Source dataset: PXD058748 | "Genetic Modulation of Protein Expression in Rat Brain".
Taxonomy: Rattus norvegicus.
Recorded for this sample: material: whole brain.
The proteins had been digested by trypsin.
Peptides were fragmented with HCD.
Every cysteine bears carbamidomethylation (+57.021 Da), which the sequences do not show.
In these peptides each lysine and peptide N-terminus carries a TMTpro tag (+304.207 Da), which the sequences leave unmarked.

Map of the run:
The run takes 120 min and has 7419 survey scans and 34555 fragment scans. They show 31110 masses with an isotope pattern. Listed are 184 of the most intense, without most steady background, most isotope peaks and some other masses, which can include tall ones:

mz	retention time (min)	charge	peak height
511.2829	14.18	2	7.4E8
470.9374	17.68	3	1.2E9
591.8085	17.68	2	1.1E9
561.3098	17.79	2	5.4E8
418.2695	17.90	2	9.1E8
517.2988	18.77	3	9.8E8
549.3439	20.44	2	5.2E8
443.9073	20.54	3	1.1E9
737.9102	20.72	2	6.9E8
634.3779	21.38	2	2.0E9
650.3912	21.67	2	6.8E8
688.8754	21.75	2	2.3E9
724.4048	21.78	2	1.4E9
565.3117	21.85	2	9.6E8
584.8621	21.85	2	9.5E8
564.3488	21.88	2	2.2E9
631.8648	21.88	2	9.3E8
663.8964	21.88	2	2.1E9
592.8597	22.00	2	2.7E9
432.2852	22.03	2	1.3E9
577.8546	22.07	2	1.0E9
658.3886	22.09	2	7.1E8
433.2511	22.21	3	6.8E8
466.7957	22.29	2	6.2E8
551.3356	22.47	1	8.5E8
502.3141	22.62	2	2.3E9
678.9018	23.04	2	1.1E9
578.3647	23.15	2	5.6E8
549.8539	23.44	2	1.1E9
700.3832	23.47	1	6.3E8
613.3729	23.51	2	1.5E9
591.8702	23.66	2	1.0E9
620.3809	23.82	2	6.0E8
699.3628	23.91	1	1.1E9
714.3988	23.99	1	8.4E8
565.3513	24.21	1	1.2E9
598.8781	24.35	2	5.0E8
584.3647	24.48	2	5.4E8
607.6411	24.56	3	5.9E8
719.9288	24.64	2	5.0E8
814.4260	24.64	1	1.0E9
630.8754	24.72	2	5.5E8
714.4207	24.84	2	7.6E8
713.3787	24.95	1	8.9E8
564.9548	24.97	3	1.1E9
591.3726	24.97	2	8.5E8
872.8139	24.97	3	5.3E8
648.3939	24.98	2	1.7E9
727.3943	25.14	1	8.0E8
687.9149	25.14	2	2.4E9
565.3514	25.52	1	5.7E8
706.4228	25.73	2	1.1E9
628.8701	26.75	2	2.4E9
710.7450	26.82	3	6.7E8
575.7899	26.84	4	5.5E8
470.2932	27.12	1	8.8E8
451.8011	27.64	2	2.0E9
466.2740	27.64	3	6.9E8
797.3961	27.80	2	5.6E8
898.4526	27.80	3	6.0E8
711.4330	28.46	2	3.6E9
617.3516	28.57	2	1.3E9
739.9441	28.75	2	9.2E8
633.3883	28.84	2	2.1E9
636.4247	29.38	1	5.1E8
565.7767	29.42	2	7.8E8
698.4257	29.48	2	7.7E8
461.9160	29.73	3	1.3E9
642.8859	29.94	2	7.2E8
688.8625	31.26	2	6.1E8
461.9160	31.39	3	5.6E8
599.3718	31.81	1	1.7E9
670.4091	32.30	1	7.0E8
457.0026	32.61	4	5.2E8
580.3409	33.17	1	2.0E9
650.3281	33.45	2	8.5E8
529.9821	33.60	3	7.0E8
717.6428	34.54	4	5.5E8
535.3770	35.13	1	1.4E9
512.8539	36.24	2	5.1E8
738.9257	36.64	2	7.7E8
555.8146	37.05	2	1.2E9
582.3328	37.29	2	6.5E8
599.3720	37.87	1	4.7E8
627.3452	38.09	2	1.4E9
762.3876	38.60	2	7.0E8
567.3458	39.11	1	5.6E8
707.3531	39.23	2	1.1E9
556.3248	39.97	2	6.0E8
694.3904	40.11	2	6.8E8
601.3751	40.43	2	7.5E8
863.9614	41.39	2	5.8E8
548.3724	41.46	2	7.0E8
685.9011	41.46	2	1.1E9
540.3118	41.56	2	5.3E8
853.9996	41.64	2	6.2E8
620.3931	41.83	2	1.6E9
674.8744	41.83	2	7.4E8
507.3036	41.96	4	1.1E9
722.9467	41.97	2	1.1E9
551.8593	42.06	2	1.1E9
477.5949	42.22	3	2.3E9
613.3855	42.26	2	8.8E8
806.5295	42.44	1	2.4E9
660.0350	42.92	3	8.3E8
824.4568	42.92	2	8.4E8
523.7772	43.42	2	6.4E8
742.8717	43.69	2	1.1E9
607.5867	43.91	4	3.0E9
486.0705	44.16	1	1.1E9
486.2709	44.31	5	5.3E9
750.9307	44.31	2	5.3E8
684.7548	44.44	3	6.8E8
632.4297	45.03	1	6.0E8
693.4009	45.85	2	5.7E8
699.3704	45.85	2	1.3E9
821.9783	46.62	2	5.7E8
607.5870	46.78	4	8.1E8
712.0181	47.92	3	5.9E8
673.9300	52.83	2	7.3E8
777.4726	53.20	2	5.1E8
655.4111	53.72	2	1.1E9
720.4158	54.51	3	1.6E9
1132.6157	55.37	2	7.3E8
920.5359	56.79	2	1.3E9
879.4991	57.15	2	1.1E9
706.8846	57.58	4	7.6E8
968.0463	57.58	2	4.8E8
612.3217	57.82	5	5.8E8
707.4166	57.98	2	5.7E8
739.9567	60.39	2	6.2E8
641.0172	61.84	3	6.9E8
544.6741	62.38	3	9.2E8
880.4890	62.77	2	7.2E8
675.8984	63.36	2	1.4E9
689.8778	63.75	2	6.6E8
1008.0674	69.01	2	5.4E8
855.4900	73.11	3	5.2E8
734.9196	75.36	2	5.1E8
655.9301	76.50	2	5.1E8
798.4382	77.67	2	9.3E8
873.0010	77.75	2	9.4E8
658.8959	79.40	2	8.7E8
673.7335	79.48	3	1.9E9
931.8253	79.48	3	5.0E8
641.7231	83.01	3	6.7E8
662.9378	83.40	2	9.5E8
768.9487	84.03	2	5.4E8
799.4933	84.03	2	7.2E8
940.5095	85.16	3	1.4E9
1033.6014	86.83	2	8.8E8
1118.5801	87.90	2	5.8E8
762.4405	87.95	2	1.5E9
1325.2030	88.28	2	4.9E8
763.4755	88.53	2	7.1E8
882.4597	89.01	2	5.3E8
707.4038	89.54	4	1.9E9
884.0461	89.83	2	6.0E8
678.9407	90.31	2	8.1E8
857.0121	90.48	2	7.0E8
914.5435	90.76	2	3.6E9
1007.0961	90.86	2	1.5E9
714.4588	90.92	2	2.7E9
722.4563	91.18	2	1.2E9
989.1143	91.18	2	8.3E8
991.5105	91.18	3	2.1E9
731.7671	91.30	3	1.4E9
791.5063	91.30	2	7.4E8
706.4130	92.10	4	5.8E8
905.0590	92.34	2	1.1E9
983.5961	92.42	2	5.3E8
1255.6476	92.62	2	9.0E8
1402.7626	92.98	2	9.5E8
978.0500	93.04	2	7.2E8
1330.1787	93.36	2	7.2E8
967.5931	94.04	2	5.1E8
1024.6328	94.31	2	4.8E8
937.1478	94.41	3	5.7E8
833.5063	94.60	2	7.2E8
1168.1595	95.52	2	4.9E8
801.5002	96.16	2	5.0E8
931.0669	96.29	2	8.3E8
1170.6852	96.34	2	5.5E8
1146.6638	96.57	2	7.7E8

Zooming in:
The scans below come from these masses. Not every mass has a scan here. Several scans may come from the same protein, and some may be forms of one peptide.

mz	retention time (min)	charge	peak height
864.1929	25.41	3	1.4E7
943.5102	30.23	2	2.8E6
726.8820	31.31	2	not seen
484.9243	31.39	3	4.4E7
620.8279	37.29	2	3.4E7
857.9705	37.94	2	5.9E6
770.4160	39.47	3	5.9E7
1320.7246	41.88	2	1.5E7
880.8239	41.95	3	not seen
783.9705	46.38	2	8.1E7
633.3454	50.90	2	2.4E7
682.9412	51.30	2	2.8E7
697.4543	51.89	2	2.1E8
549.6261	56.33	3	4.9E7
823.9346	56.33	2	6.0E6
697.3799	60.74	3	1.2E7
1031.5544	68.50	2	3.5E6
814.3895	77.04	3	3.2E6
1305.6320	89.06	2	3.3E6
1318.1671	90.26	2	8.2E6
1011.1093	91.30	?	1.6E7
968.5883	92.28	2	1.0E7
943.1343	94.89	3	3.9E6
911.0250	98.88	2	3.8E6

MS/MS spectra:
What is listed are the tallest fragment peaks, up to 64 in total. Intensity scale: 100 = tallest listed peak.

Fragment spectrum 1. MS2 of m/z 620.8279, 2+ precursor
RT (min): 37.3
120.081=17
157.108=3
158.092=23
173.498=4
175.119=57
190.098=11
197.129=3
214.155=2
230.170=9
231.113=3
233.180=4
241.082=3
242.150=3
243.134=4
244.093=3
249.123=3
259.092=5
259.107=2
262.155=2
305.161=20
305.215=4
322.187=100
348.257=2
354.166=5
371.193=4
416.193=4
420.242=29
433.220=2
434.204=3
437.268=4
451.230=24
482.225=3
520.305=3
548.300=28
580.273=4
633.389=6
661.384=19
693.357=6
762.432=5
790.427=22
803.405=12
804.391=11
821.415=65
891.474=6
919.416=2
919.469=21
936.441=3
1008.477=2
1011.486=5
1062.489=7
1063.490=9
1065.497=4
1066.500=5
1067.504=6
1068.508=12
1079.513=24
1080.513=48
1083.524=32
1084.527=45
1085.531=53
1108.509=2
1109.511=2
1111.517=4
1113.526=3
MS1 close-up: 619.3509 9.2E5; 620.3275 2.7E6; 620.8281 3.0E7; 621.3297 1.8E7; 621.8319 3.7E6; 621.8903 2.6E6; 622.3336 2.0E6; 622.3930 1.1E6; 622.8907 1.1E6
Interpreted peaks: 120.081 = immonium F; 157.108 = y1-18; 158.092 = y1-17; 175.119 = y1; 214.155 = internal-QL-28; 241.082 = internal-EE-18; 242.150 = internal-QL; 243.134 = internal-LE; 259.092 = internal-EE; 305.161 = y2-17; 305.215 = intact tag; 322.187 = y2; 371.193 = internal-QLE; 420.242 = b1; 433.220 = y3-18; 434.204 = y3-17; 451.230 = y3; 520.305 = a2; 548.300 = b2; 580.273 = y4; 633.389 = a3; 661.384 = b3; 693.357 = y5; 762.432 = a4; 790.427 = b4; 803.405 = y6-18; 804.391 = y6-17; 821.415 = y6; 891.474 = a5; 919.469 = b5
Candidate peptides:
#1 DQLEEFR: 99%
Protein: Myosin light chain 6B like 1 (Myl6bl1, M0RDP3)

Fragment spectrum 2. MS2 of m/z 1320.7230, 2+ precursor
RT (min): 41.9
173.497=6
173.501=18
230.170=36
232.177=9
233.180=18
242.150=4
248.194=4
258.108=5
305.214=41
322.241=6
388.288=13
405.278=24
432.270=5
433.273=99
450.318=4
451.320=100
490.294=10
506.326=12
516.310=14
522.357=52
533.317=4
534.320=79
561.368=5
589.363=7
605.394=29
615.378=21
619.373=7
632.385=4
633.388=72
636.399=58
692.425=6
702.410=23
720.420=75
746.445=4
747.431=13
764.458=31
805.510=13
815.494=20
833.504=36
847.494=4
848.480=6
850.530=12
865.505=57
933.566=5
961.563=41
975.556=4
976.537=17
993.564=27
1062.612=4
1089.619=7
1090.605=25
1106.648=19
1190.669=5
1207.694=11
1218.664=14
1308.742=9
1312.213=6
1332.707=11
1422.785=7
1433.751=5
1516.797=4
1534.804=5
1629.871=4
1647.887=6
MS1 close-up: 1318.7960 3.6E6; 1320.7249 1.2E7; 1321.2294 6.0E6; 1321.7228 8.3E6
Interpreted peaks: 242.150 = internal-LQ; 258.108 = internal-QE; 305.214 = intact tag; 405.278 = a1; 433.273 = b1; 451.320 = y1; 506.326 = a2; 516.310 = b2-18; 522.357 = y2; 534.320 = b2; 605.394 = a3; 615.378 = b3-18; 619.373 = y3-17; 633.388 = b3; 636.399 = y3; 692.425 = a4; 702.410 = b4-18; 720.420 = b4; 746.445 = y4-18; 747.431 = y4-17; 764.458 = y4; 805.510 = a5; 815.494 = b5-18; 833.504 = b5; 847.494 = y5-18; 848.480 = y5-17; 865.505 = y5; 933.566 = a6; 961.563 = b6; 975.556 = y6-18; 976.537 = y6-17; 993.564 = y6; 1062.612 = a7; 1089.619 = y7-17; 1090.605 = b7; 1106.648 = y7; 1190.669 = y8-17; 1207.694 = y8; 1218.664 = b8; 1308.742 = y9; 1312.213 = prec-17^2; 1332.707 = b9; 1422.785 = y10; 1433.751 = b10; 1516.797 = b11-18; 1534.804 = b11; 1629.871 = b12-18; 1647.887 = b12
Candidate peptides:
#1 QTVSLQEQNTTLQTQNAK: 99%
Protein: Coiled coil domain containing 88A (Ccdc88a, A0ABK0LW68)

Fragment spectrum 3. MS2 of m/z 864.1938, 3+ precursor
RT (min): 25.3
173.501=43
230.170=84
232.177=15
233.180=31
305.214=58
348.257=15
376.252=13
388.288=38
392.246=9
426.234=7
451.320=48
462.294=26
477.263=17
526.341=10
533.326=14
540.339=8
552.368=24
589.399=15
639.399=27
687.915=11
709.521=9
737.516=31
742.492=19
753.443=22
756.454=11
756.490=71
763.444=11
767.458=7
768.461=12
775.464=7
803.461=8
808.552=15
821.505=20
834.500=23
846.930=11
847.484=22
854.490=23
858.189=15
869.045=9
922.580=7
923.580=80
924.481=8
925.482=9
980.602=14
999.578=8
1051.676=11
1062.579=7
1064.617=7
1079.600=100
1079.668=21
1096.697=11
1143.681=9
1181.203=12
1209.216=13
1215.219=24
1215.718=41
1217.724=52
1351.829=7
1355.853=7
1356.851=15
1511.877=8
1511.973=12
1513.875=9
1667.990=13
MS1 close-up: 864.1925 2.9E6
Interpreted peaks: 305.214 = intact tag; 451.320 = y1; 462.294 = b3^2; 540.339 = b5^2; 552.368 = y2; 589.399 = internal-GVK; 639.399 = y3; 709.521 = a1; 737.516 = b1; 753.443 = y4; 756.454 = y8^2; 756.490 = b6^2; 808.552 = b2; 834.500 = y10^2; 854.490 = y5; 858.189 = prec-18^3; 869.045 = b8^2; 923.580 = b3; 980.602 = b4; 1051.676 = a5; 1062.579 = y7-17; 1079.600 = y7; 1079.668 = b5; 1511.973 = b6; 1667.990 = y10
Candidate peptides:
#1 KADGVKPQTNSTK: 99%
Protein: Calcium/calmodulin-dependent protein kinase type II subunit beta (Camk2b, P08413)

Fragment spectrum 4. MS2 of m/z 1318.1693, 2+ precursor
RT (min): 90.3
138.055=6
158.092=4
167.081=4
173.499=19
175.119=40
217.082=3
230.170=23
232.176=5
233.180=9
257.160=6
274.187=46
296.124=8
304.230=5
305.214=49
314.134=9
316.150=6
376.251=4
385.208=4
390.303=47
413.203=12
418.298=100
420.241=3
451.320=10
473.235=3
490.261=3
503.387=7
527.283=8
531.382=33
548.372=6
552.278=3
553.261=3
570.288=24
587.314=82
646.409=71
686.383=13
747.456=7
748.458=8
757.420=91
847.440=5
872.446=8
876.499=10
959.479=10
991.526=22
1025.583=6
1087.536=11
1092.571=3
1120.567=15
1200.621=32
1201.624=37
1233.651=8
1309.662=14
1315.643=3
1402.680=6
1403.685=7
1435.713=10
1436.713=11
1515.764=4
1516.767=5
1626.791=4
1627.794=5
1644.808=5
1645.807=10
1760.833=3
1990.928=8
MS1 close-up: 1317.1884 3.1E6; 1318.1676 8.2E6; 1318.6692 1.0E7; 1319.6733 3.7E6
Interpreted peaks: 158.092 = y1-17; 175.119 = y1; 217.082 = internal-DT; 257.160 = y2-17; 274.187 = y2; 296.124 = internal-PSE-18; 305.214 = intact tag; 314.134 = internal-PSE; 316.150 = internal-LSD; 390.303 = a1; 413.203 = internal-VPSE; 418.298 = b1; 473.235 = y4-17; 490.261 = y4; 503.387 = a2; 531.382 = b2; 570.288 = y5-17; 587.314 = y5; 646.409 = b3; 686.383 = y6; 747.456 = b4; 757.420 = y7; 872.446 = y8; 876.499 = b5; 959.479 = y9; 991.526 = b6; 1087.536 = y10; 1092.571 = a7; 1120.567 = b7; 1200.621 = y11; 1201.624 = y11+i; 1233.651 = b8; 1309.662 = prec-17^2; 1315.643 = y12; 1402.680 = y13; 1403.685 = y13+i; 1435.713 = b10; 1436.713 = b10+i; 1515.764 = y14; 1516.767 = y14+i; 1626.791 = y15-18; 1627.794 = y15-17; 1644.808 = y15
Candidate peptides:
#1 LLDTEDELSDIQSDAVPSEVR: 99%
Protein: Dual specificity calcium/calmodulin-dependent 3',5'-cyclic nucleotide phosphodiesterase 1C (Pde1c, Q63421)

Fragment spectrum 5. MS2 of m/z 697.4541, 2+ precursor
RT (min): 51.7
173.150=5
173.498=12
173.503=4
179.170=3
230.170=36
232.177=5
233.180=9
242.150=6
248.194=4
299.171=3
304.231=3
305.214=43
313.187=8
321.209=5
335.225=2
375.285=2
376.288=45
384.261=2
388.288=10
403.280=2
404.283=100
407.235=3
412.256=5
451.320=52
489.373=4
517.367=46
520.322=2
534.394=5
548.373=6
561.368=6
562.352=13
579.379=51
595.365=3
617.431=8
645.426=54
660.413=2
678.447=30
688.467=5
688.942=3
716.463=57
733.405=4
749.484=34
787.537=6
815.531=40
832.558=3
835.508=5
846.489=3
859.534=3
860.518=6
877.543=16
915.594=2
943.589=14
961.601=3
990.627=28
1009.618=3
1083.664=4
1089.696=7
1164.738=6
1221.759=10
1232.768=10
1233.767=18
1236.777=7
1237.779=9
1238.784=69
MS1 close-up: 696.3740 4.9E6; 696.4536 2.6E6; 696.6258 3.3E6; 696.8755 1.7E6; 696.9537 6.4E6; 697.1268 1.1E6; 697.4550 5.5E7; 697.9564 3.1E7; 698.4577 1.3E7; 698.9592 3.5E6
Interpreted peaks: 242.150 = internal-LQ; 299.171 = internal-QAV; 305.214 = intact tag; 313.187 = internal-LQA; 376.288 = a1; 404.283 = b1; 412.256 = internal-LQAV; 451.320 = y1; 489.373 = a2; 517.367 = b2; 561.368 = y2-18; 562.352 = y2-17; 579.379 = y2; 617.431 = a3; 645.426 = b3; 678.447 = y3; 688.467 = a4; 688.942 = prec-17^2; 716.463 = b4; 749.484 = y4; 787.537 = a5; 815.531 = b5; 860.518 = y5-17; 877.543 = y5; 915.594 = a6; 943.589 = b6; 990.627 = y6
Candidate peptides:
#1 VLQAVQK: 75%

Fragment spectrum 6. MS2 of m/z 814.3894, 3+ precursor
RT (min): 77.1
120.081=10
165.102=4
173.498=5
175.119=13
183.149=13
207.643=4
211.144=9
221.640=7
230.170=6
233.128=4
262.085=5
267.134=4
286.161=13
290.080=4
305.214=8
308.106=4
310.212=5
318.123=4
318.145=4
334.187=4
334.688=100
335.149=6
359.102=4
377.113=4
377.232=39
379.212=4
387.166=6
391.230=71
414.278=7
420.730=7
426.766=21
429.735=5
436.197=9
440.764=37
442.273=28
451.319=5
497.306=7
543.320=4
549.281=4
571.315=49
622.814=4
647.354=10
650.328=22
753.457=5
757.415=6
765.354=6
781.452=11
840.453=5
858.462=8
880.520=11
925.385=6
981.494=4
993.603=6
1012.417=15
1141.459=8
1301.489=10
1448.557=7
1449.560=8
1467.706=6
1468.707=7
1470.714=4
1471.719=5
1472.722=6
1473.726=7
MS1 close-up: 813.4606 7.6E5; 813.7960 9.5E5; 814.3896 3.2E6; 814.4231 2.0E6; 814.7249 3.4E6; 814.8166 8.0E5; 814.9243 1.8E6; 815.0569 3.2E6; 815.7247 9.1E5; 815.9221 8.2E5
Interpreted peaks: 120.081 = immonium F; 175.119 = y1; 183.149 = internal-PL-28; 211.144 = internal-PL; 221.640 = b1^2; 262.085 = internal-TC; 286.161 = b2^2; 290.080 = internal-CE; 305.214 = intact tag; 308.106 = internal-FC; 310.212 = internal-PLV; 318.123 = y2-17; 334.688 = b3^2; 335.149 = y2; 359.102 = internal-CES-18; 377.113 = internal-CES; 391.230 = b4^2; 414.278 = a1; 436.197 = y3; 440.764 = b5^2; 442.273 = b1; 497.306 = b6^2; 543.320 = a2; 549.281 = y4; 571.315 = b2; 650.328 = y5; 753.457 = a4; 765.354 = y6; 781.452 = b4; 880.520 = b5; 925.385 = y7; 993.603 = b6; 1012.417 = y8; 1141.459 = y9; 1301.489 = y10; 1448.557 = y11; 1449.560 = y11+i
Candidate peptides:
#1 HEPLVLFCESCDTLTCR: 99%
Protein: Transcription intermediary factor 1-beta (Trim28, O08629)

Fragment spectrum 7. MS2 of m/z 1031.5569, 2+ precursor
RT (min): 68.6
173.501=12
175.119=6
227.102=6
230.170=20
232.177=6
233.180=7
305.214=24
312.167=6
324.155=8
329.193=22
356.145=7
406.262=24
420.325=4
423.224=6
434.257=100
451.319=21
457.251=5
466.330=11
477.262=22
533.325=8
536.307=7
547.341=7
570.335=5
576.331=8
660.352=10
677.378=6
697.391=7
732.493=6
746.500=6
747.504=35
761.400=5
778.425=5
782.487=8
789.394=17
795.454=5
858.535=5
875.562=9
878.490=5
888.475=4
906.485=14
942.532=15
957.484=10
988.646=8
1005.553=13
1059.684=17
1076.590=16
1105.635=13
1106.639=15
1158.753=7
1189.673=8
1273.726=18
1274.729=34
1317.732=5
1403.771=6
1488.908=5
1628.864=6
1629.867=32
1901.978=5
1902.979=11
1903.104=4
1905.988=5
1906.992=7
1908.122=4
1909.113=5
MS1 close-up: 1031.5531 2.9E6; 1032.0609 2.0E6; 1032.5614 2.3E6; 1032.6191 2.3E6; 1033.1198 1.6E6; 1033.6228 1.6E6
Interpreted peaks: 175.119 = y1; 305.214 = intact tag; 312.167 = y3-17; 324.155 = internal-PPE; 329.193 = y3; 356.145 = internal-PEE; 406.262 = a1; 423.224 = internal-PPEV; 434.257 = b1; 457.251 = y4; 536.307 = internal-PPEVL; 570.335 = y5; 660.352 = b3; 761.400 = a4; 782.487 = y7; 789.394 = b4; 957.484 = b6; 1105.635 = y10; 1106.639 = y10+i; 1273.726 = y12; 1628.864 = y15
Candidate peptides:
#1 EPEEPAPPEVLLQPGR: 99%
Protein: DENN domain-containing protein 11 (Dennd11, Q0PGW2)

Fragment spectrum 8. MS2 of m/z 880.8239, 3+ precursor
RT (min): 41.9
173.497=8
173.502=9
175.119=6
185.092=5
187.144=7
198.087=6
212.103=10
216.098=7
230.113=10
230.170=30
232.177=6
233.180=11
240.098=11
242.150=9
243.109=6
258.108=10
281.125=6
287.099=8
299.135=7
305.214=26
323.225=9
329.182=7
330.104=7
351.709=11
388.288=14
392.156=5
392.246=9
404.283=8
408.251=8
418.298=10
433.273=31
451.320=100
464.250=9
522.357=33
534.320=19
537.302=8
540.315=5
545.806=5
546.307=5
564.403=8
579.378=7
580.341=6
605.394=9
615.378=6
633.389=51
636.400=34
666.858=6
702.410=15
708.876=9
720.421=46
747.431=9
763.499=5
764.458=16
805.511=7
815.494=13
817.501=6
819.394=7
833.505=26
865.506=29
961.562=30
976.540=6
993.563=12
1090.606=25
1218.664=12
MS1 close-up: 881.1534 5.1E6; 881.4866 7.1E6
Same neutral mass as scan 2, in a different charge state and at about the same time. The peaks in common include that scan's b7, b8, y1, y2, y3, y4, y5 and y6.
Interpreted peaks: 198.087 = internal-NT-18; 212.103 = internal-QT-18; 216.098 = internal-NT; 230.113 = internal-QT; 240.098 = internal-QE-18; 242.150 = internal-LQ; 243.109 = internal-QN; 258.108 = internal-QE; 305.214 = intact tag; 329.182 = internal-SLQ; 433.273 = b1; 451.320 = y1; 522.357 = y2; 534.320 = b2; 605.394 = a3; 615.378 = b3-18; 633.389 = b3; 636.400 = y3; 702.410 = b4-18; 720.421 = b4; 747.431 = y4-17; 764.458 = y4; 805.511 = a5; 815.494 = b5-18; 833.505 = b5; 865.506 = y5; 961.562 = b6; 976.540 = y6-17; 993.563 = y6; 1090.606 = b7; 1218.664 = b8
Candidate peptides:
#1 QTVSLQEQNTTLQTQNAK: 90%
Protein: Coiled coil domain containing 88A (Ccdc88a, A0ABK0LW68)

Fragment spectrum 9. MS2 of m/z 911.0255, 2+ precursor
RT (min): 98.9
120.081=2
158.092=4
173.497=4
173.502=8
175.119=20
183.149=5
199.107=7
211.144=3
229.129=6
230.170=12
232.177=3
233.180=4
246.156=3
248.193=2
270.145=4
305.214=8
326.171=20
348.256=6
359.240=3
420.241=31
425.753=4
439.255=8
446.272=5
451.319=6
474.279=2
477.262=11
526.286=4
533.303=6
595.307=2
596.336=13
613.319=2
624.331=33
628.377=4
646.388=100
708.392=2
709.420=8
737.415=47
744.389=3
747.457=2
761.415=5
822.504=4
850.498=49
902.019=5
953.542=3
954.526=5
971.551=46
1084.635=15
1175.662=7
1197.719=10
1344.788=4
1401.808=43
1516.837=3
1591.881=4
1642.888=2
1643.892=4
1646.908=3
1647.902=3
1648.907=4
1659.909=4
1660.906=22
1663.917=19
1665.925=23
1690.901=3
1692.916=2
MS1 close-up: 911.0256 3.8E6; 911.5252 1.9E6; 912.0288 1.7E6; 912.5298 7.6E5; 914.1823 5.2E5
Interpreted peaks: 120.081 = immonium F; 158.092 = y1-17; 175.119 = y1; 183.149 = internal-LP-28; 211.144 = internal-LP; 229.129 = y2-17; 246.156 = y2; 305.214 = intact tag; 326.171 = internal-PID; 359.240 = y3; 420.241 = b1; 439.255 = internal-LPID; 446.272 = y4; 477.262 = b2; 526.286 = internal-PIDLS; 533.303 = y5; 596.336 = a3; 613.319 = internal-PIDLSS; 624.331 = b3; 628.377 = y6-18; 646.388 = y6; 709.420 = a4; 737.415 = b4; 744.389 = y7-17; 761.415 = y7; 822.504 = a5; 850.498 = b5; 902.019 = prec-18^2; 953.542 = y9-18; 954.526 = y9-17; 971.551 = y9; 1084.635 = y10; 1175.662 = b8; 1197.719 = y11; 1344.788 = y12; 1401.808 = y13
Candidate peptides:
#1 DGFLLPIDLSSLAR: 99%
Protein: MIF4G domain-containing protein (Mif4gd, Q6AXU7)

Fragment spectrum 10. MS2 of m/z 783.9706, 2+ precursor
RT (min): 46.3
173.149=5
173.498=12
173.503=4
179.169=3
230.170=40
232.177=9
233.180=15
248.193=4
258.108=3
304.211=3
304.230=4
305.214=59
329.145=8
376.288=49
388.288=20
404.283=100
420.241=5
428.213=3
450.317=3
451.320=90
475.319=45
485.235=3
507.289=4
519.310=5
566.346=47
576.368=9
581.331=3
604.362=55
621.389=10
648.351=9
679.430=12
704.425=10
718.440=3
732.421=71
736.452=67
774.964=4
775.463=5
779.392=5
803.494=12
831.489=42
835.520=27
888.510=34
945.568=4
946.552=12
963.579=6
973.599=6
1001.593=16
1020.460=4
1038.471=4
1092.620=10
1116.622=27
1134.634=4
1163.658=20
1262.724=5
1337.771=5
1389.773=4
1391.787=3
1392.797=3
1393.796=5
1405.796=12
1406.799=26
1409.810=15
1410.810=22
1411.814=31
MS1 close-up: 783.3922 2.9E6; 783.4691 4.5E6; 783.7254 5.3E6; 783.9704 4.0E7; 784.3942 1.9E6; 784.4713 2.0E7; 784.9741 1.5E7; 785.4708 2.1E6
Interpreted peaks: 258.108 = internal-EQ; 305.214 = intact tag; 329.145 = internal-AEQ; 376.288 = a1; 404.283 = b1; 428.213 = internal-AEQV; 451.320 = y1; 475.319 = b2; 566.346 = y2; 576.368 = a3; 604.362 = b3; 679.430 = y3; 704.425 = a4; 718.440 = y4-18; 732.421 = b4; 736.452 = y4; 774.964 = prec-18^2; 775.463 = prec-17^2; 803.494 = a5; 831.489 = b5; 835.520 = y5; 888.510 = b6; 945.568 = y6-18; 946.552 = y6-17; 963.579 = y6; 973.599 = a7; 1001.593 = b7; 1092.620 = y7; 1116.622 = b8; 1163.658 = y8
Candidate peptides:
#1 VAEQVGIDK: 99%
Protein: Synaptosome associated protein 91 (Snap91, A0ABK0L3L7)

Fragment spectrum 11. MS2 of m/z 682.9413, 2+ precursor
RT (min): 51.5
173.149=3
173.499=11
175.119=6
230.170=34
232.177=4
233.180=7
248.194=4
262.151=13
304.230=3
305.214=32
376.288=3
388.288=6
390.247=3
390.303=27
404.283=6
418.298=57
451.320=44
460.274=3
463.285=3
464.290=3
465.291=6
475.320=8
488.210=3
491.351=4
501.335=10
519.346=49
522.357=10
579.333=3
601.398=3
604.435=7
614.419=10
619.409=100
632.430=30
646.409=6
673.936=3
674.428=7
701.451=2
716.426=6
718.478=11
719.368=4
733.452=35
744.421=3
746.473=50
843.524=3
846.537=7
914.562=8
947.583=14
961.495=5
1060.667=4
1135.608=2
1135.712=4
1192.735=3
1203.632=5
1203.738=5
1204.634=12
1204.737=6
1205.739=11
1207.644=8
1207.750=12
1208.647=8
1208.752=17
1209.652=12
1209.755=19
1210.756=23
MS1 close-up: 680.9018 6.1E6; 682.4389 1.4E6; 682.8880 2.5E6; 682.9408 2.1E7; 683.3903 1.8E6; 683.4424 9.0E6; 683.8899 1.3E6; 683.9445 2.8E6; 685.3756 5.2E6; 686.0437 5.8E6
Interpreted peaks: 305.214 = intact tag; 390.303 = a1; 418.298 = b1; 451.320 = y1; 465.291 = y6-18^2; 491.351 = a2; 501.335 = b2-18; 519.346 = b2; 522.357 = y2; 601.398 = y3-18; 604.435 = a3; 614.419 = b3-18; 619.409 = y3; 632.430 = b3; 673.936 = prec-18^2; 674.428 = prec-17^2; 716.426 = y4-17; 718.478 = a4; 733.452 = y4; 746.473 = b4; 843.524 = b5; 846.537 = y5; 914.562 = b6; 947.583 = y6
Candidate peptides:
#1 LTINPAK: 99%
Protein: Calcium/calmodulin-dependent protein kinase type II subunit beta (Camk2b, P08413) (or a close relative)

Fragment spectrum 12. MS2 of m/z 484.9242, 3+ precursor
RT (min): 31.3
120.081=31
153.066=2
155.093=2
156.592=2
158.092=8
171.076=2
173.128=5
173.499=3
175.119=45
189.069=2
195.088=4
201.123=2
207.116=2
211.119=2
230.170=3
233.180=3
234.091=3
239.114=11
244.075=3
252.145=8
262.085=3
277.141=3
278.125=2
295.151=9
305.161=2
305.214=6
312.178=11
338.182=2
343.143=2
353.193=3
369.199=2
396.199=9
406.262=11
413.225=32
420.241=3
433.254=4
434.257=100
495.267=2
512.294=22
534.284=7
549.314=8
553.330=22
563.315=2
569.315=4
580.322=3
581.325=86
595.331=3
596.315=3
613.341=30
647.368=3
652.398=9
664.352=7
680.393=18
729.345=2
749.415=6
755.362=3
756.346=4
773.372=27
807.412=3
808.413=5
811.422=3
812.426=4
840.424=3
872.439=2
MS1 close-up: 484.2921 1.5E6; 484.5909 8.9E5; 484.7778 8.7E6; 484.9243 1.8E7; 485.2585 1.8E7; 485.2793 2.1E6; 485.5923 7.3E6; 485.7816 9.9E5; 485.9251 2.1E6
Interpreted peaks: 120.081 = immonium F; 156.592 = y2^2; 158.092 = y1-17; 173.128 = internal-TV-28; 175.119 = y1; 201.123 = internal-TV; 207.116 = y3^2; 211.119 = internal-TH-28; 234.091 = internal-CT-28; 239.114 = internal-TH; 244.075 = internal-CT-18; 262.085 = internal-CT; 295.151 = y2-17; 305.214 = intact tag; 312.178 = y2; 338.182 = internal-VTH; 396.199 = y3-17; 406.262 = a1; 413.225 = y3; 434.257 = b1; 495.267 = y4-17; 512.294 = y4; 553.330 = a2; 563.315 = b2-18; 581.325 = b2; 595.331 = y5-18; 596.315 = y5-17; 613.341 = y5; 652.398 = a3; 680.393 = b3; 755.362 = y6-18; 756.346 = y6-17; 773.372 = y6; 812.426 = a4; 840.424 = b4; 872.439 = y7
Candidate peptides:
#1 EFVCTVTHR: 99%
Protein: Igh-6 protein (Igh-6, Q569B3)

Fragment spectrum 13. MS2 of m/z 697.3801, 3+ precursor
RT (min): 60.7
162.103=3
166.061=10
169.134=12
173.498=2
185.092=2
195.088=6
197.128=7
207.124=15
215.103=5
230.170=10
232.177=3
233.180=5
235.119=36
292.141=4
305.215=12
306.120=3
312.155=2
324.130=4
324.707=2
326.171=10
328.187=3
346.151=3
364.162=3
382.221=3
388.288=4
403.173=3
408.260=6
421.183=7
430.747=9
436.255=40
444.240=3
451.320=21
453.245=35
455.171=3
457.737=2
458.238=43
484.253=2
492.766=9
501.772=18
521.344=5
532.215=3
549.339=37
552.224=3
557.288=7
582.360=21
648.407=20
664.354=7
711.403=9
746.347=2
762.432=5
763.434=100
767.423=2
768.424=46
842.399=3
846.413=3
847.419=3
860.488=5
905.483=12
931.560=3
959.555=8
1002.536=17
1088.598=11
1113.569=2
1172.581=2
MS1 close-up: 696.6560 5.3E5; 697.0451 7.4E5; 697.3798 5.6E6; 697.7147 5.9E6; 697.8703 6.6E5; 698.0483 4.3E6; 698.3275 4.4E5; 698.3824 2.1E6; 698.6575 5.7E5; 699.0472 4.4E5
Interpreted peaks: 169.134 = internal-PV-28; 195.088 = internal-HG; 197.128 = internal-PV; 207.124 = internal-PH-28; 215.103 = internal-VD; 235.119 = internal-PH; 292.141 = internal-PHG; 305.215 = intact tag; 306.120 = internal-HGE-18; 312.155 = internal-VDP; 324.130 = internal-HGE; 326.171 = internal-PVE; 328.187 = internal-IVD; 346.151 = internal-EPH-18; 364.162 = internal-EPH; 408.260 = a1; 421.183 = internal-EPHG; 436.255 = b1; 444.240 = y5-18^2; 451.320 = y1; 453.245 = y5^2; 455.171 = internal-HGEM; 492.766 = y6-18^2; 501.772 = y6^2; 521.344 = a2; 549.339 = b2; 552.224 = internal-PHGEM; 557.288 = y7-18^2; 582.360 = y2; 648.407 = b3; 664.354 = y9^2; 711.403 = y3; 763.434 = b4; 768.424 = y4; 860.488 = b5; 905.483 = y5; 931.560 = a6; 959.555 = b6; 1002.536 = y6; 1088.598 = b7; 1113.569 = y7-18
Candidate peptides:
#1 MIVDPVEPHGEMK: 99%
Protein: Transcription intermediary factor 1-beta (Trim28, O08629)

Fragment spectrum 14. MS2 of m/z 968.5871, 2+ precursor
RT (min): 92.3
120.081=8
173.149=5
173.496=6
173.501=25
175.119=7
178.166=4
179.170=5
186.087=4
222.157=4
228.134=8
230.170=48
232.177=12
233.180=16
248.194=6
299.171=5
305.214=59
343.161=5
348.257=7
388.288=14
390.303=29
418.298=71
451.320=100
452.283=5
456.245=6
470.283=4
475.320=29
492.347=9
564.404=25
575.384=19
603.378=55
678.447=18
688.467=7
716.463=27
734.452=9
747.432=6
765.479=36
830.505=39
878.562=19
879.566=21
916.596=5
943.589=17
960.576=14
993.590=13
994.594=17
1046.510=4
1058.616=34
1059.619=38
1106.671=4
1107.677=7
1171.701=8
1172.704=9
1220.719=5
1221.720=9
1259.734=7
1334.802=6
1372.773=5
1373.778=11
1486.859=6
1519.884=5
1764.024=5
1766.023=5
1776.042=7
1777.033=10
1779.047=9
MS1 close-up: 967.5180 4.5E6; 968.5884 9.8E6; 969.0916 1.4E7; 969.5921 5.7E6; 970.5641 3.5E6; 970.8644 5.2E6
Interpreted peaks: 186.087 = internal-GQ; 228.134 = internal-LN; 299.171 = internal-GQL; 305.214 = intact tag; 343.161 = internal-NID; 390.303 = a1; 418.298 = b1; 451.320 = y1; 456.245 = internal-LNID; 475.320 = b2; 564.404 = y2; 575.384 = a3; 603.378 = b3; 678.447 = y3; 688.467 = a4; 716.463 = b4; 765.479 = y4; 830.505 = b5; 878.562 = y5; 879.566 = y5+i; 943.589 = b6; 993.590 = y6; 1058.616 = b7; 1059.619 = b7+i; 1106.671 = y7; 1171.701 = b8; 1172.704 = b8+i; 1220.719 = y8; 1372.773 = b10
Candidate peptides:
#1 LGQLNIDISNIK: 99%
Protein: Glycerol kinase (Gk, Q63060)

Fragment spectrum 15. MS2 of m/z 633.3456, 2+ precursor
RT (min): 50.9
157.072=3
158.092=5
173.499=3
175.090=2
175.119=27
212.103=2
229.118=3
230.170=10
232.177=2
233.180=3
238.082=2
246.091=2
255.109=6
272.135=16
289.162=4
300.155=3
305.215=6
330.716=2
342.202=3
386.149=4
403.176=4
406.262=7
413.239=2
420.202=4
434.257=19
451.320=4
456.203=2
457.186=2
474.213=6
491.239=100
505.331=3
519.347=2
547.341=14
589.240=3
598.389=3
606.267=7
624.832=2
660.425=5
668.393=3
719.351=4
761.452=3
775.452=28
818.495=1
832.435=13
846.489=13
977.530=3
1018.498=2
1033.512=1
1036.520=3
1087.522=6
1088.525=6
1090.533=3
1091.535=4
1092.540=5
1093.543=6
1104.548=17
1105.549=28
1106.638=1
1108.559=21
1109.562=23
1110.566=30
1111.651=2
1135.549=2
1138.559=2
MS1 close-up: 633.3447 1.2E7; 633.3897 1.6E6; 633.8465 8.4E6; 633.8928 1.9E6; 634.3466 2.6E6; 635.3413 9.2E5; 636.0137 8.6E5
Interpreted peaks: 158.092 = y1-17; 175.119 = y1; 229.118 = internal-LD; 246.091 = internal-MN; 272.135 = y2-17; 289.162 = y2; 300.155 = internal-LDA; 305.215 = intact tag; 342.202 = internal-ILD; 403.176 = y3-17; 406.262 = a1; 413.239 = internal-ILDA; 420.202 = y3; 434.257 = b1; 474.213 = y4-17; 491.239 = y4; 519.347 = a2; 547.341 = b2; 589.240 = y5-17; 606.267 = y5; 624.832 = prec-17^2; 660.425 = b3; 719.351 = y6; 775.452 = b4; 818.495 = a5; 832.435 = y7; 846.489 = b5; 977.530 = b6
Candidate peptides:
#1 EILDAMNR: 99%
Protein: Glycerol kinase (Gk, Q63060)

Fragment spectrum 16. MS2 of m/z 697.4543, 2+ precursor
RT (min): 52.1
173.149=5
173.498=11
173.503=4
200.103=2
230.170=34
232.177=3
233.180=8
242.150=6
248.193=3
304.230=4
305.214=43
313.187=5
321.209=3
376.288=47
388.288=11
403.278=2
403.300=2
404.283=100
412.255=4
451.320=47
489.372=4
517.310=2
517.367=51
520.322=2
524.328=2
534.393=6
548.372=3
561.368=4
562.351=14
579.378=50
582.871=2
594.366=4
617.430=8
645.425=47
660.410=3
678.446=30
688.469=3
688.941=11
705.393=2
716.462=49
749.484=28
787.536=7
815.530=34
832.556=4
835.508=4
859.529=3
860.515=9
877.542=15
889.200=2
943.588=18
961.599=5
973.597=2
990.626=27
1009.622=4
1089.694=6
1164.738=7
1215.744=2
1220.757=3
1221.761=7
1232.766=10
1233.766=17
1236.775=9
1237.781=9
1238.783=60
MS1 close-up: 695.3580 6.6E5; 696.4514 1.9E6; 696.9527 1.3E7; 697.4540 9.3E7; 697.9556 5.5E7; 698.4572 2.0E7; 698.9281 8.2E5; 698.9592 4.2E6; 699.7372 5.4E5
Interpreted peaks: 200.103 = internal-QA; 242.150 = internal-LQ; 305.214 = intact tag; 313.187 = internal-LQA; 376.288 = a1; 404.283 = b1; 412.255 = internal-LQAV; 451.320 = y1; 489.372 = a2; 517.367 = b2; 561.368 = y2-18; 562.351 = y2-17; 579.378 = y2; 617.430 = a3; 645.425 = b3; 678.446 = y3; 688.469 = a4; 688.941 = prec-17^2; 716.462 = b4; 749.484 = y4; 787.536 = a5; 815.530 = b5; 860.515 = y5-17; 877.542 = y5; 943.588 = b6; 973.597 = y6-17; 990.626 = y6
Candidate peptides:
#1 VLQAVQK: 75%

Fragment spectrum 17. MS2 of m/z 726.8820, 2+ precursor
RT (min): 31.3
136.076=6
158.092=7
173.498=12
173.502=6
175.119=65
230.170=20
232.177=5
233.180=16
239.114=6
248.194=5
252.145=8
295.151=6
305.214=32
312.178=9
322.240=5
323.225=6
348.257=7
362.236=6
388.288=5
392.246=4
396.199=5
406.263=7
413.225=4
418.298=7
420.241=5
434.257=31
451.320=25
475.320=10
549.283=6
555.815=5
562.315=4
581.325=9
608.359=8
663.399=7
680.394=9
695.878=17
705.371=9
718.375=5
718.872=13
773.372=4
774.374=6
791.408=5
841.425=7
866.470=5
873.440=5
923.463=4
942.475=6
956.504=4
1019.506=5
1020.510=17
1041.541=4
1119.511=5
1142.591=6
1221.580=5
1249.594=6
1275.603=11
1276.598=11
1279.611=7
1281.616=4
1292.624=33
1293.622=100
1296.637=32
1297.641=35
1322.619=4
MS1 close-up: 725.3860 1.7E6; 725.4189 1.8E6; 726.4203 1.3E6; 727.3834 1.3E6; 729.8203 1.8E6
Same neutral mass as scan 12, at another charge and at about the same time. Shared peaks include that scan's b1, b2, b3, y1, y2, y3 and y6.
Interpreted peaks: 158.092 = y1-17; 175.119 = y1; 295.151 = y2-17; 305.214 = intact tag; 312.178 = y2; 396.199 = y3-17; 406.263 = a1; 413.225 = y3; 434.257 = b1; 581.325 = b2; 680.394 = b3; 718.375 = prec-17^2; 773.372 = y6; 923.463 = b5-18; 1019.506 = y8
Candidate peptides:
#1 EFVCTVTHR: 99%
Protein: Igh-6 protein (Igh-6, Q569B3)

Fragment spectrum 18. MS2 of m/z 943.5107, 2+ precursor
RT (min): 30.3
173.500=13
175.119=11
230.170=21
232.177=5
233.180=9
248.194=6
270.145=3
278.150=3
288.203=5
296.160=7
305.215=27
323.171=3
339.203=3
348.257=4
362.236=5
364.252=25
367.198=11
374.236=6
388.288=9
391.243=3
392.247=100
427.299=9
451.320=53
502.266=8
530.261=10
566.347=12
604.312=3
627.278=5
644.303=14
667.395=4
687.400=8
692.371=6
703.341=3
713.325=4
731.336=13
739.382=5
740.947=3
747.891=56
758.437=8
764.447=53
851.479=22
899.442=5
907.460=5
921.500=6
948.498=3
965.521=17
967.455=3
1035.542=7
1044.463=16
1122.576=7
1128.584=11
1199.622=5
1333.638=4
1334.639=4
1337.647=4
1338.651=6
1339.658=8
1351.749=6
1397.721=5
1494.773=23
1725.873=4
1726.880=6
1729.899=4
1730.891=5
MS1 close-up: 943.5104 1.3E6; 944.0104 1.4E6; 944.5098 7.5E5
Interpreted peaks: 270.145 = internal-PTA; 278.150 = internal-PPT-18; 296.160 = internal-PPT; 305.215 = intact tag; 364.252 = a1; 367.198 = internal-PPTA; 392.247 = b1; 451.320 = y1; 530.261 = internal-PPTAY; 566.347 = y2; 644.303 = internal-PPTAYN; 667.395 = y3; 687.400 = b4; 739.382 = y11-17^2; 747.891 = y11^2; 758.437 = b5; 764.447 = y4; 851.479 = y5; 921.500 = b6; 948.498 = y6-17; 965.521 = y6; 1035.542 = b7; 1122.576 = b8; 1128.584 = y7; 1199.622 = y8; 1397.721 = y10; 1494.773 = y11
Candidate peptides:
#1 SPPTAYNSPTDK: 99%
Protein: Transmembrane protein 209 (Tmem209, Q68FR5)

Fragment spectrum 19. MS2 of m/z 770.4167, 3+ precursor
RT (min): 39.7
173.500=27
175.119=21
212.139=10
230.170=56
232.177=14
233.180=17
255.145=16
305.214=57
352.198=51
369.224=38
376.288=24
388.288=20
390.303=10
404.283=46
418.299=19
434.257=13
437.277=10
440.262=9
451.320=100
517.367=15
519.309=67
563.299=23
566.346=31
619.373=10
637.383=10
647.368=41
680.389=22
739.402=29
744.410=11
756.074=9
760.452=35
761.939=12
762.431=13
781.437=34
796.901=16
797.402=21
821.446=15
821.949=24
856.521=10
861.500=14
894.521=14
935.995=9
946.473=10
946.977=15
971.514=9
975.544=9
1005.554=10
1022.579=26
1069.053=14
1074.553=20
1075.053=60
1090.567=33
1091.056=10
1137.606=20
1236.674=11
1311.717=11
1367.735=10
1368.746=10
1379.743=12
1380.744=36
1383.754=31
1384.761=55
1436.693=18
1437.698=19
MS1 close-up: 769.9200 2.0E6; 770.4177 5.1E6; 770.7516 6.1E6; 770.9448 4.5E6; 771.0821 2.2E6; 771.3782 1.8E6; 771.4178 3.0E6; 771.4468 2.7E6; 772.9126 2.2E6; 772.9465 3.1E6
Interpreted peaks: 175.119 = y1; 255.145 = y2-17; 305.214 = intact tag; 352.198 = y3-17; 369.224 = y3; 390.303 = a1; 418.299 = b1; 437.277 = b5^2; 440.262 = y4; 517.367 = b2; 744.410 = b12^2; 796.901 = y16^2; 797.402 = y16^2+i; 821.446 = b14^2; 821.949 = b14^2+i; 856.521 = b5-17; 946.473 = y19^2; 946.977 = y19^2+i; 1436.693 = y15; 1437.698 = y15+i
Candidate peptides:
#1 IVAERPGTNSTGPGPMAPPR: 90%
Protein: Transcription intermediary factor 1-beta (Trim28, O08629)

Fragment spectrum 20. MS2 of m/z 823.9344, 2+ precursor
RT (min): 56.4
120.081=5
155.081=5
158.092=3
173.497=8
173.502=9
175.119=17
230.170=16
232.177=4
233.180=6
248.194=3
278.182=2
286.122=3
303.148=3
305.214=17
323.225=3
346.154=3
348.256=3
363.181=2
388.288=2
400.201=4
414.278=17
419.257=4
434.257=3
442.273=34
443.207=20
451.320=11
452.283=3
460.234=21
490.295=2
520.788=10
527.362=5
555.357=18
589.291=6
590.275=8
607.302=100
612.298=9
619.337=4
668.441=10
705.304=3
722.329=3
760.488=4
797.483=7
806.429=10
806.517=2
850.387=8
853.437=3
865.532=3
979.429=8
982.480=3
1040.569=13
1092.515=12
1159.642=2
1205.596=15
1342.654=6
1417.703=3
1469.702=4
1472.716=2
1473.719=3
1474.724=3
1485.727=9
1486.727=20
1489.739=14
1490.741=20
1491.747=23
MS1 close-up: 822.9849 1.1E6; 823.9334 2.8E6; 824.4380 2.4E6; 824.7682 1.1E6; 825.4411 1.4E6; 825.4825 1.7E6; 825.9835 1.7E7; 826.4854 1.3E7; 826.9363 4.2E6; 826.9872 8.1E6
Interpreted peaks: 120.081 = immonium F; 155.081 = internal-PG; 158.092 = y1-17; 175.119 = y1; 286.122 = internal-PGM; 305.214 = intact tag; 346.154 = y3-17; 363.181 = y3; 414.278 = a1; 442.273 = b1; 443.207 = y4-17; 460.234 = y4; 520.788 = b6^2; 527.362 = a2; 555.357 = b2; 590.275 = y5-17; 607.302 = y5; 668.441 = b3; 705.304 = y6-17; 722.329 = y6; 797.483 = b4; 850.387 = y7; 979.429 = y8; 1040.569 = b6; 1092.515 = y9; 1205.596 = y10
Candidate peptides:
#1 HLIEQDFPGMR: 99%
Protein: EH domain-containing protein 1 (Ehd1, Q641Z6)

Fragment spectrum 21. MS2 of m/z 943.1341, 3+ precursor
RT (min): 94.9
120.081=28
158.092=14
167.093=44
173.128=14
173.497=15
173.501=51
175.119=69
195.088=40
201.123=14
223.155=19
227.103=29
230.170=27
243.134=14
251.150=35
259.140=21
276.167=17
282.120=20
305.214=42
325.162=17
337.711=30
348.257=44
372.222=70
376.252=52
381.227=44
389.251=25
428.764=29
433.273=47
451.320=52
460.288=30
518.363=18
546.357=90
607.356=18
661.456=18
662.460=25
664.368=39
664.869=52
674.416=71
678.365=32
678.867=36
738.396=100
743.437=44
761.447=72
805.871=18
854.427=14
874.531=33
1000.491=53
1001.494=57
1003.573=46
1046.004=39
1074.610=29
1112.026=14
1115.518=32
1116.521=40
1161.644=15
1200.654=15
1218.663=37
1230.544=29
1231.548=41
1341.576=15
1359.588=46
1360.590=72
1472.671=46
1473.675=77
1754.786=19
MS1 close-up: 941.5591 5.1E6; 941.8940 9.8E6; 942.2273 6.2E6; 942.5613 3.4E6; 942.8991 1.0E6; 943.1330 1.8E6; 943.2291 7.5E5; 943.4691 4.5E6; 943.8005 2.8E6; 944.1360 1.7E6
Interpreted peaks: 120.081 = immonium F; 158.092 = y1-17; 167.093 = internal-GH-28; 173.128 = internal-SL-28; 175.119 = y1; 195.088 = internal-GH; 201.123 = internal-SL; 223.155 = internal-HL-28; 243.134 = internal-LE; 251.150 = internal-HL; 259.140 = y2-17; 276.167 = y2; 282.120 = internal-SGH; 305.214 = intact tag; 348.257 = a1; 372.222 = y3-17; 376.252 = b1; 389.251 = y3; 433.273 = b2; 460.288 = y4; 518.363 = a3; 546.357 = b3; 607.356 = y5; 674.416 = b4; 678.365 = b11^2; 678.867 = b11^2+i; 738.396 = y6; 743.437 = b5-18; 761.447 = b5; 874.531 = b6; 1000.491 = y8; 1001.494 = y8+i; 1003.573 = b7; 1074.610 = b8; 1115.518 = y9; 1116.521 = y9+i; 1161.644 = b9; 1200.654 = b10-18; 1218.663 = b10; 1230.544 = y10; 1231.548 = y10+i; 1341.576 = y11-18; 1359.588 = y11; 1360.590 = y11+i; 1472.671 = y12; 1473.675 = y12+i
Candidate peptides:
#1 AGLQSLEASGHLEDDFDMFALTR: 99%
Protein: Target of myb1 homolog (Chicken), isoform CRA_a (Tom1, A6JY95)

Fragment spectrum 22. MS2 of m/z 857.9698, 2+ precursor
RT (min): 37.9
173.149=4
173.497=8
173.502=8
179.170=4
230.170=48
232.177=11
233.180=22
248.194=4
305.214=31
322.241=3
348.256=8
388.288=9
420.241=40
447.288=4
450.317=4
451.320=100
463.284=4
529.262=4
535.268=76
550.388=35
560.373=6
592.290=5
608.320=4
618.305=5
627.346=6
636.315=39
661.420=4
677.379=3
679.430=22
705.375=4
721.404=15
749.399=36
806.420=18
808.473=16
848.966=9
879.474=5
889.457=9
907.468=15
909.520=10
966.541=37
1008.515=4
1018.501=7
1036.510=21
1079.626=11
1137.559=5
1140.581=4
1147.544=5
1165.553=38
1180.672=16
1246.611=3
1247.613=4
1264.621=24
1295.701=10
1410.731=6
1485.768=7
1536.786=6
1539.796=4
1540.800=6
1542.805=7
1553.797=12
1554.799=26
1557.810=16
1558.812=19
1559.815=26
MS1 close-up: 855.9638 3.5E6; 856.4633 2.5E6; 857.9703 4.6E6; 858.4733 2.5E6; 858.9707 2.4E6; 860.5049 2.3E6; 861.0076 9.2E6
Interpreted peaks: 305.214 = intact tag; 420.241 = b1; 451.320 = y1; 535.268 = b2; 550.388 = y2; 608.320 = a3; 618.305 = b3-18; 636.315 = b3; 661.420 = y3-18; 679.430 = y3; 721.404 = a4; 749.399 = b4; 806.420 = b5; 808.473 = y4; 848.966 = prec-18^2; 879.474 = a6; 889.457 = b6-18; 907.468 = b6; 909.520 = y5; 966.541 = y6; 1008.515 = a7; 1018.501 = b7-18; 1036.510 = b7; 1079.626 = y7; 1137.559 = a8; 1147.544 = b8-18; 1165.553 = b8; 1180.672 = y8; 1246.611 = b9-18; 1247.613 = b9-18+i; 1264.621 = b9; 1295.701 = y9
Candidate peptides:
#1 DDTLGTEEVK: 99%
Protein: Glutamate-rich 5 (Erich5, F1M6T7)

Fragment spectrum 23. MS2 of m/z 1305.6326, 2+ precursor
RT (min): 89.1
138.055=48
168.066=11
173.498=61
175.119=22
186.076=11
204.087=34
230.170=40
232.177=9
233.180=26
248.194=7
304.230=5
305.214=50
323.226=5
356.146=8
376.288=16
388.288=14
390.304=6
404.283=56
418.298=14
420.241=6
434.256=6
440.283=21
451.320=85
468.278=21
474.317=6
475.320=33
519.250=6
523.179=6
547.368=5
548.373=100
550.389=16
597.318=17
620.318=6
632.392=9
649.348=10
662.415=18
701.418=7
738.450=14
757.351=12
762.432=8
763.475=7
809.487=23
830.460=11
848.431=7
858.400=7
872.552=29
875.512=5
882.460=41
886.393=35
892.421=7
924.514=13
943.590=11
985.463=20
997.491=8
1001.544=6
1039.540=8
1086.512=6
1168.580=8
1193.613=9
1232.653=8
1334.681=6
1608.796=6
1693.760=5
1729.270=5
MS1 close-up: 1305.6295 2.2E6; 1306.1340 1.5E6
Interpreted peaks: 305.214 = intact tag; 440.283 = a1; 451.320 = y1; 468.278 = b1; 550.389 = y2; 597.318 = b2; 738.450 = y4; 757.351 = b3; 809.487 = y5; 858.400 = a4; 886.393 = b4; 924.514 = y6; 985.463 = b5; 1039.540 = y7; 1086.512 = b6; 1168.580 = y8
Candidate peptides:
#1 YECEVTNELEDDAGMVK: 99%
Protein: Hyaluronan and proteoglycan link protein 4 (Hapln4, A0ABK0LGA2)

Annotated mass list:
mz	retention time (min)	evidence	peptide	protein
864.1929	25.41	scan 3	KADGVKPQTNSTK	Camk2b
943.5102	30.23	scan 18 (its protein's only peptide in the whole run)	SPPTAYNSPTDK	Tmem209 (rests on one peptide)
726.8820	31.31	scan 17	EFVCTVTHR	Igh-6
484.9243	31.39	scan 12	EFVCTVTHR	Igh-6
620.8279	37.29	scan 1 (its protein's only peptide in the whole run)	DQLEEFR	Myl6bl1 (rests on one peptide)
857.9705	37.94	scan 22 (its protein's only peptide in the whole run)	DDTLGTEEVK	Erich5 (rests on one peptide)
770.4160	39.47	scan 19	IVAERPGTNSTGPGPMAPPR	Trim28
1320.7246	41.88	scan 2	QTVSLQEQNTTLQTQNAK	Ccdc88a
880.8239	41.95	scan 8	QTVSLQEQNTTLQTQNAK	Ccdc88a
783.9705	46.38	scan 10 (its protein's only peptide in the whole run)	VAEQVGIDK	Snap91 (rests on one peptide)
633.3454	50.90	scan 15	EILDAMNR	Gk
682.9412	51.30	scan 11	LTINPAK	Camk2b (or a close relative)
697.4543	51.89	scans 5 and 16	VLQAVQK (uncertain)	-
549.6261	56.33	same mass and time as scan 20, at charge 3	HLIEQDFPGMR	Ehd1
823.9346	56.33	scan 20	HLIEQDFPGMR	Ehd1
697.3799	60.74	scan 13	MIVDPVEPHGEMK	Trim28
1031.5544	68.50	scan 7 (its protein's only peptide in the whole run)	EPEEPAPPEVLLQPGR	Dennd11 (rests on one peptide)
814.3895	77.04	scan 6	HEPLVLFCESCDTLTCR	Trim28
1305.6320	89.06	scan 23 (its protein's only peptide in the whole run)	YECEVTNELEDDAGMVK	Hapln4 (rests on one peptide)
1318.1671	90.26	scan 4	LLDTEDELSDIQSDAVPSEVR	Pde1c
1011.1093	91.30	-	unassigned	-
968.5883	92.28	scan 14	LGQLNIDISNIK	Gk
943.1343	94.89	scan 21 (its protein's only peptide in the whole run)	AGLQSLEASGHLEDDFDMFALTR	Tom1 (rests on one peptide)
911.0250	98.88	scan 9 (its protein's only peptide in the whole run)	DGFLLPIDLSSLAR	Mif4gd (rests on one peptide)

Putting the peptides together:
- Scans 3 and 11: 2 peptides of Calcium/calmodulin-dependent protein kinase type II subunit beta (Camk2b, P08413). These scans cover residues 253-259 and 348-360 of its 542 residues. 1 of the peptides could also come from a close relative.
- Scans 6, 13 and 19: 3 peptides of Transcription intermediary factor 1-beta (Trim28, O08629). These scans cover residues 216-232, 380-392 and 410-429 of its 835 residues.
- Scans 14 and 15: 2 peptides of Glycerol kinase (Gk, Q63060). These scans cover residues 75-86 and 412-419 of its 559 residues.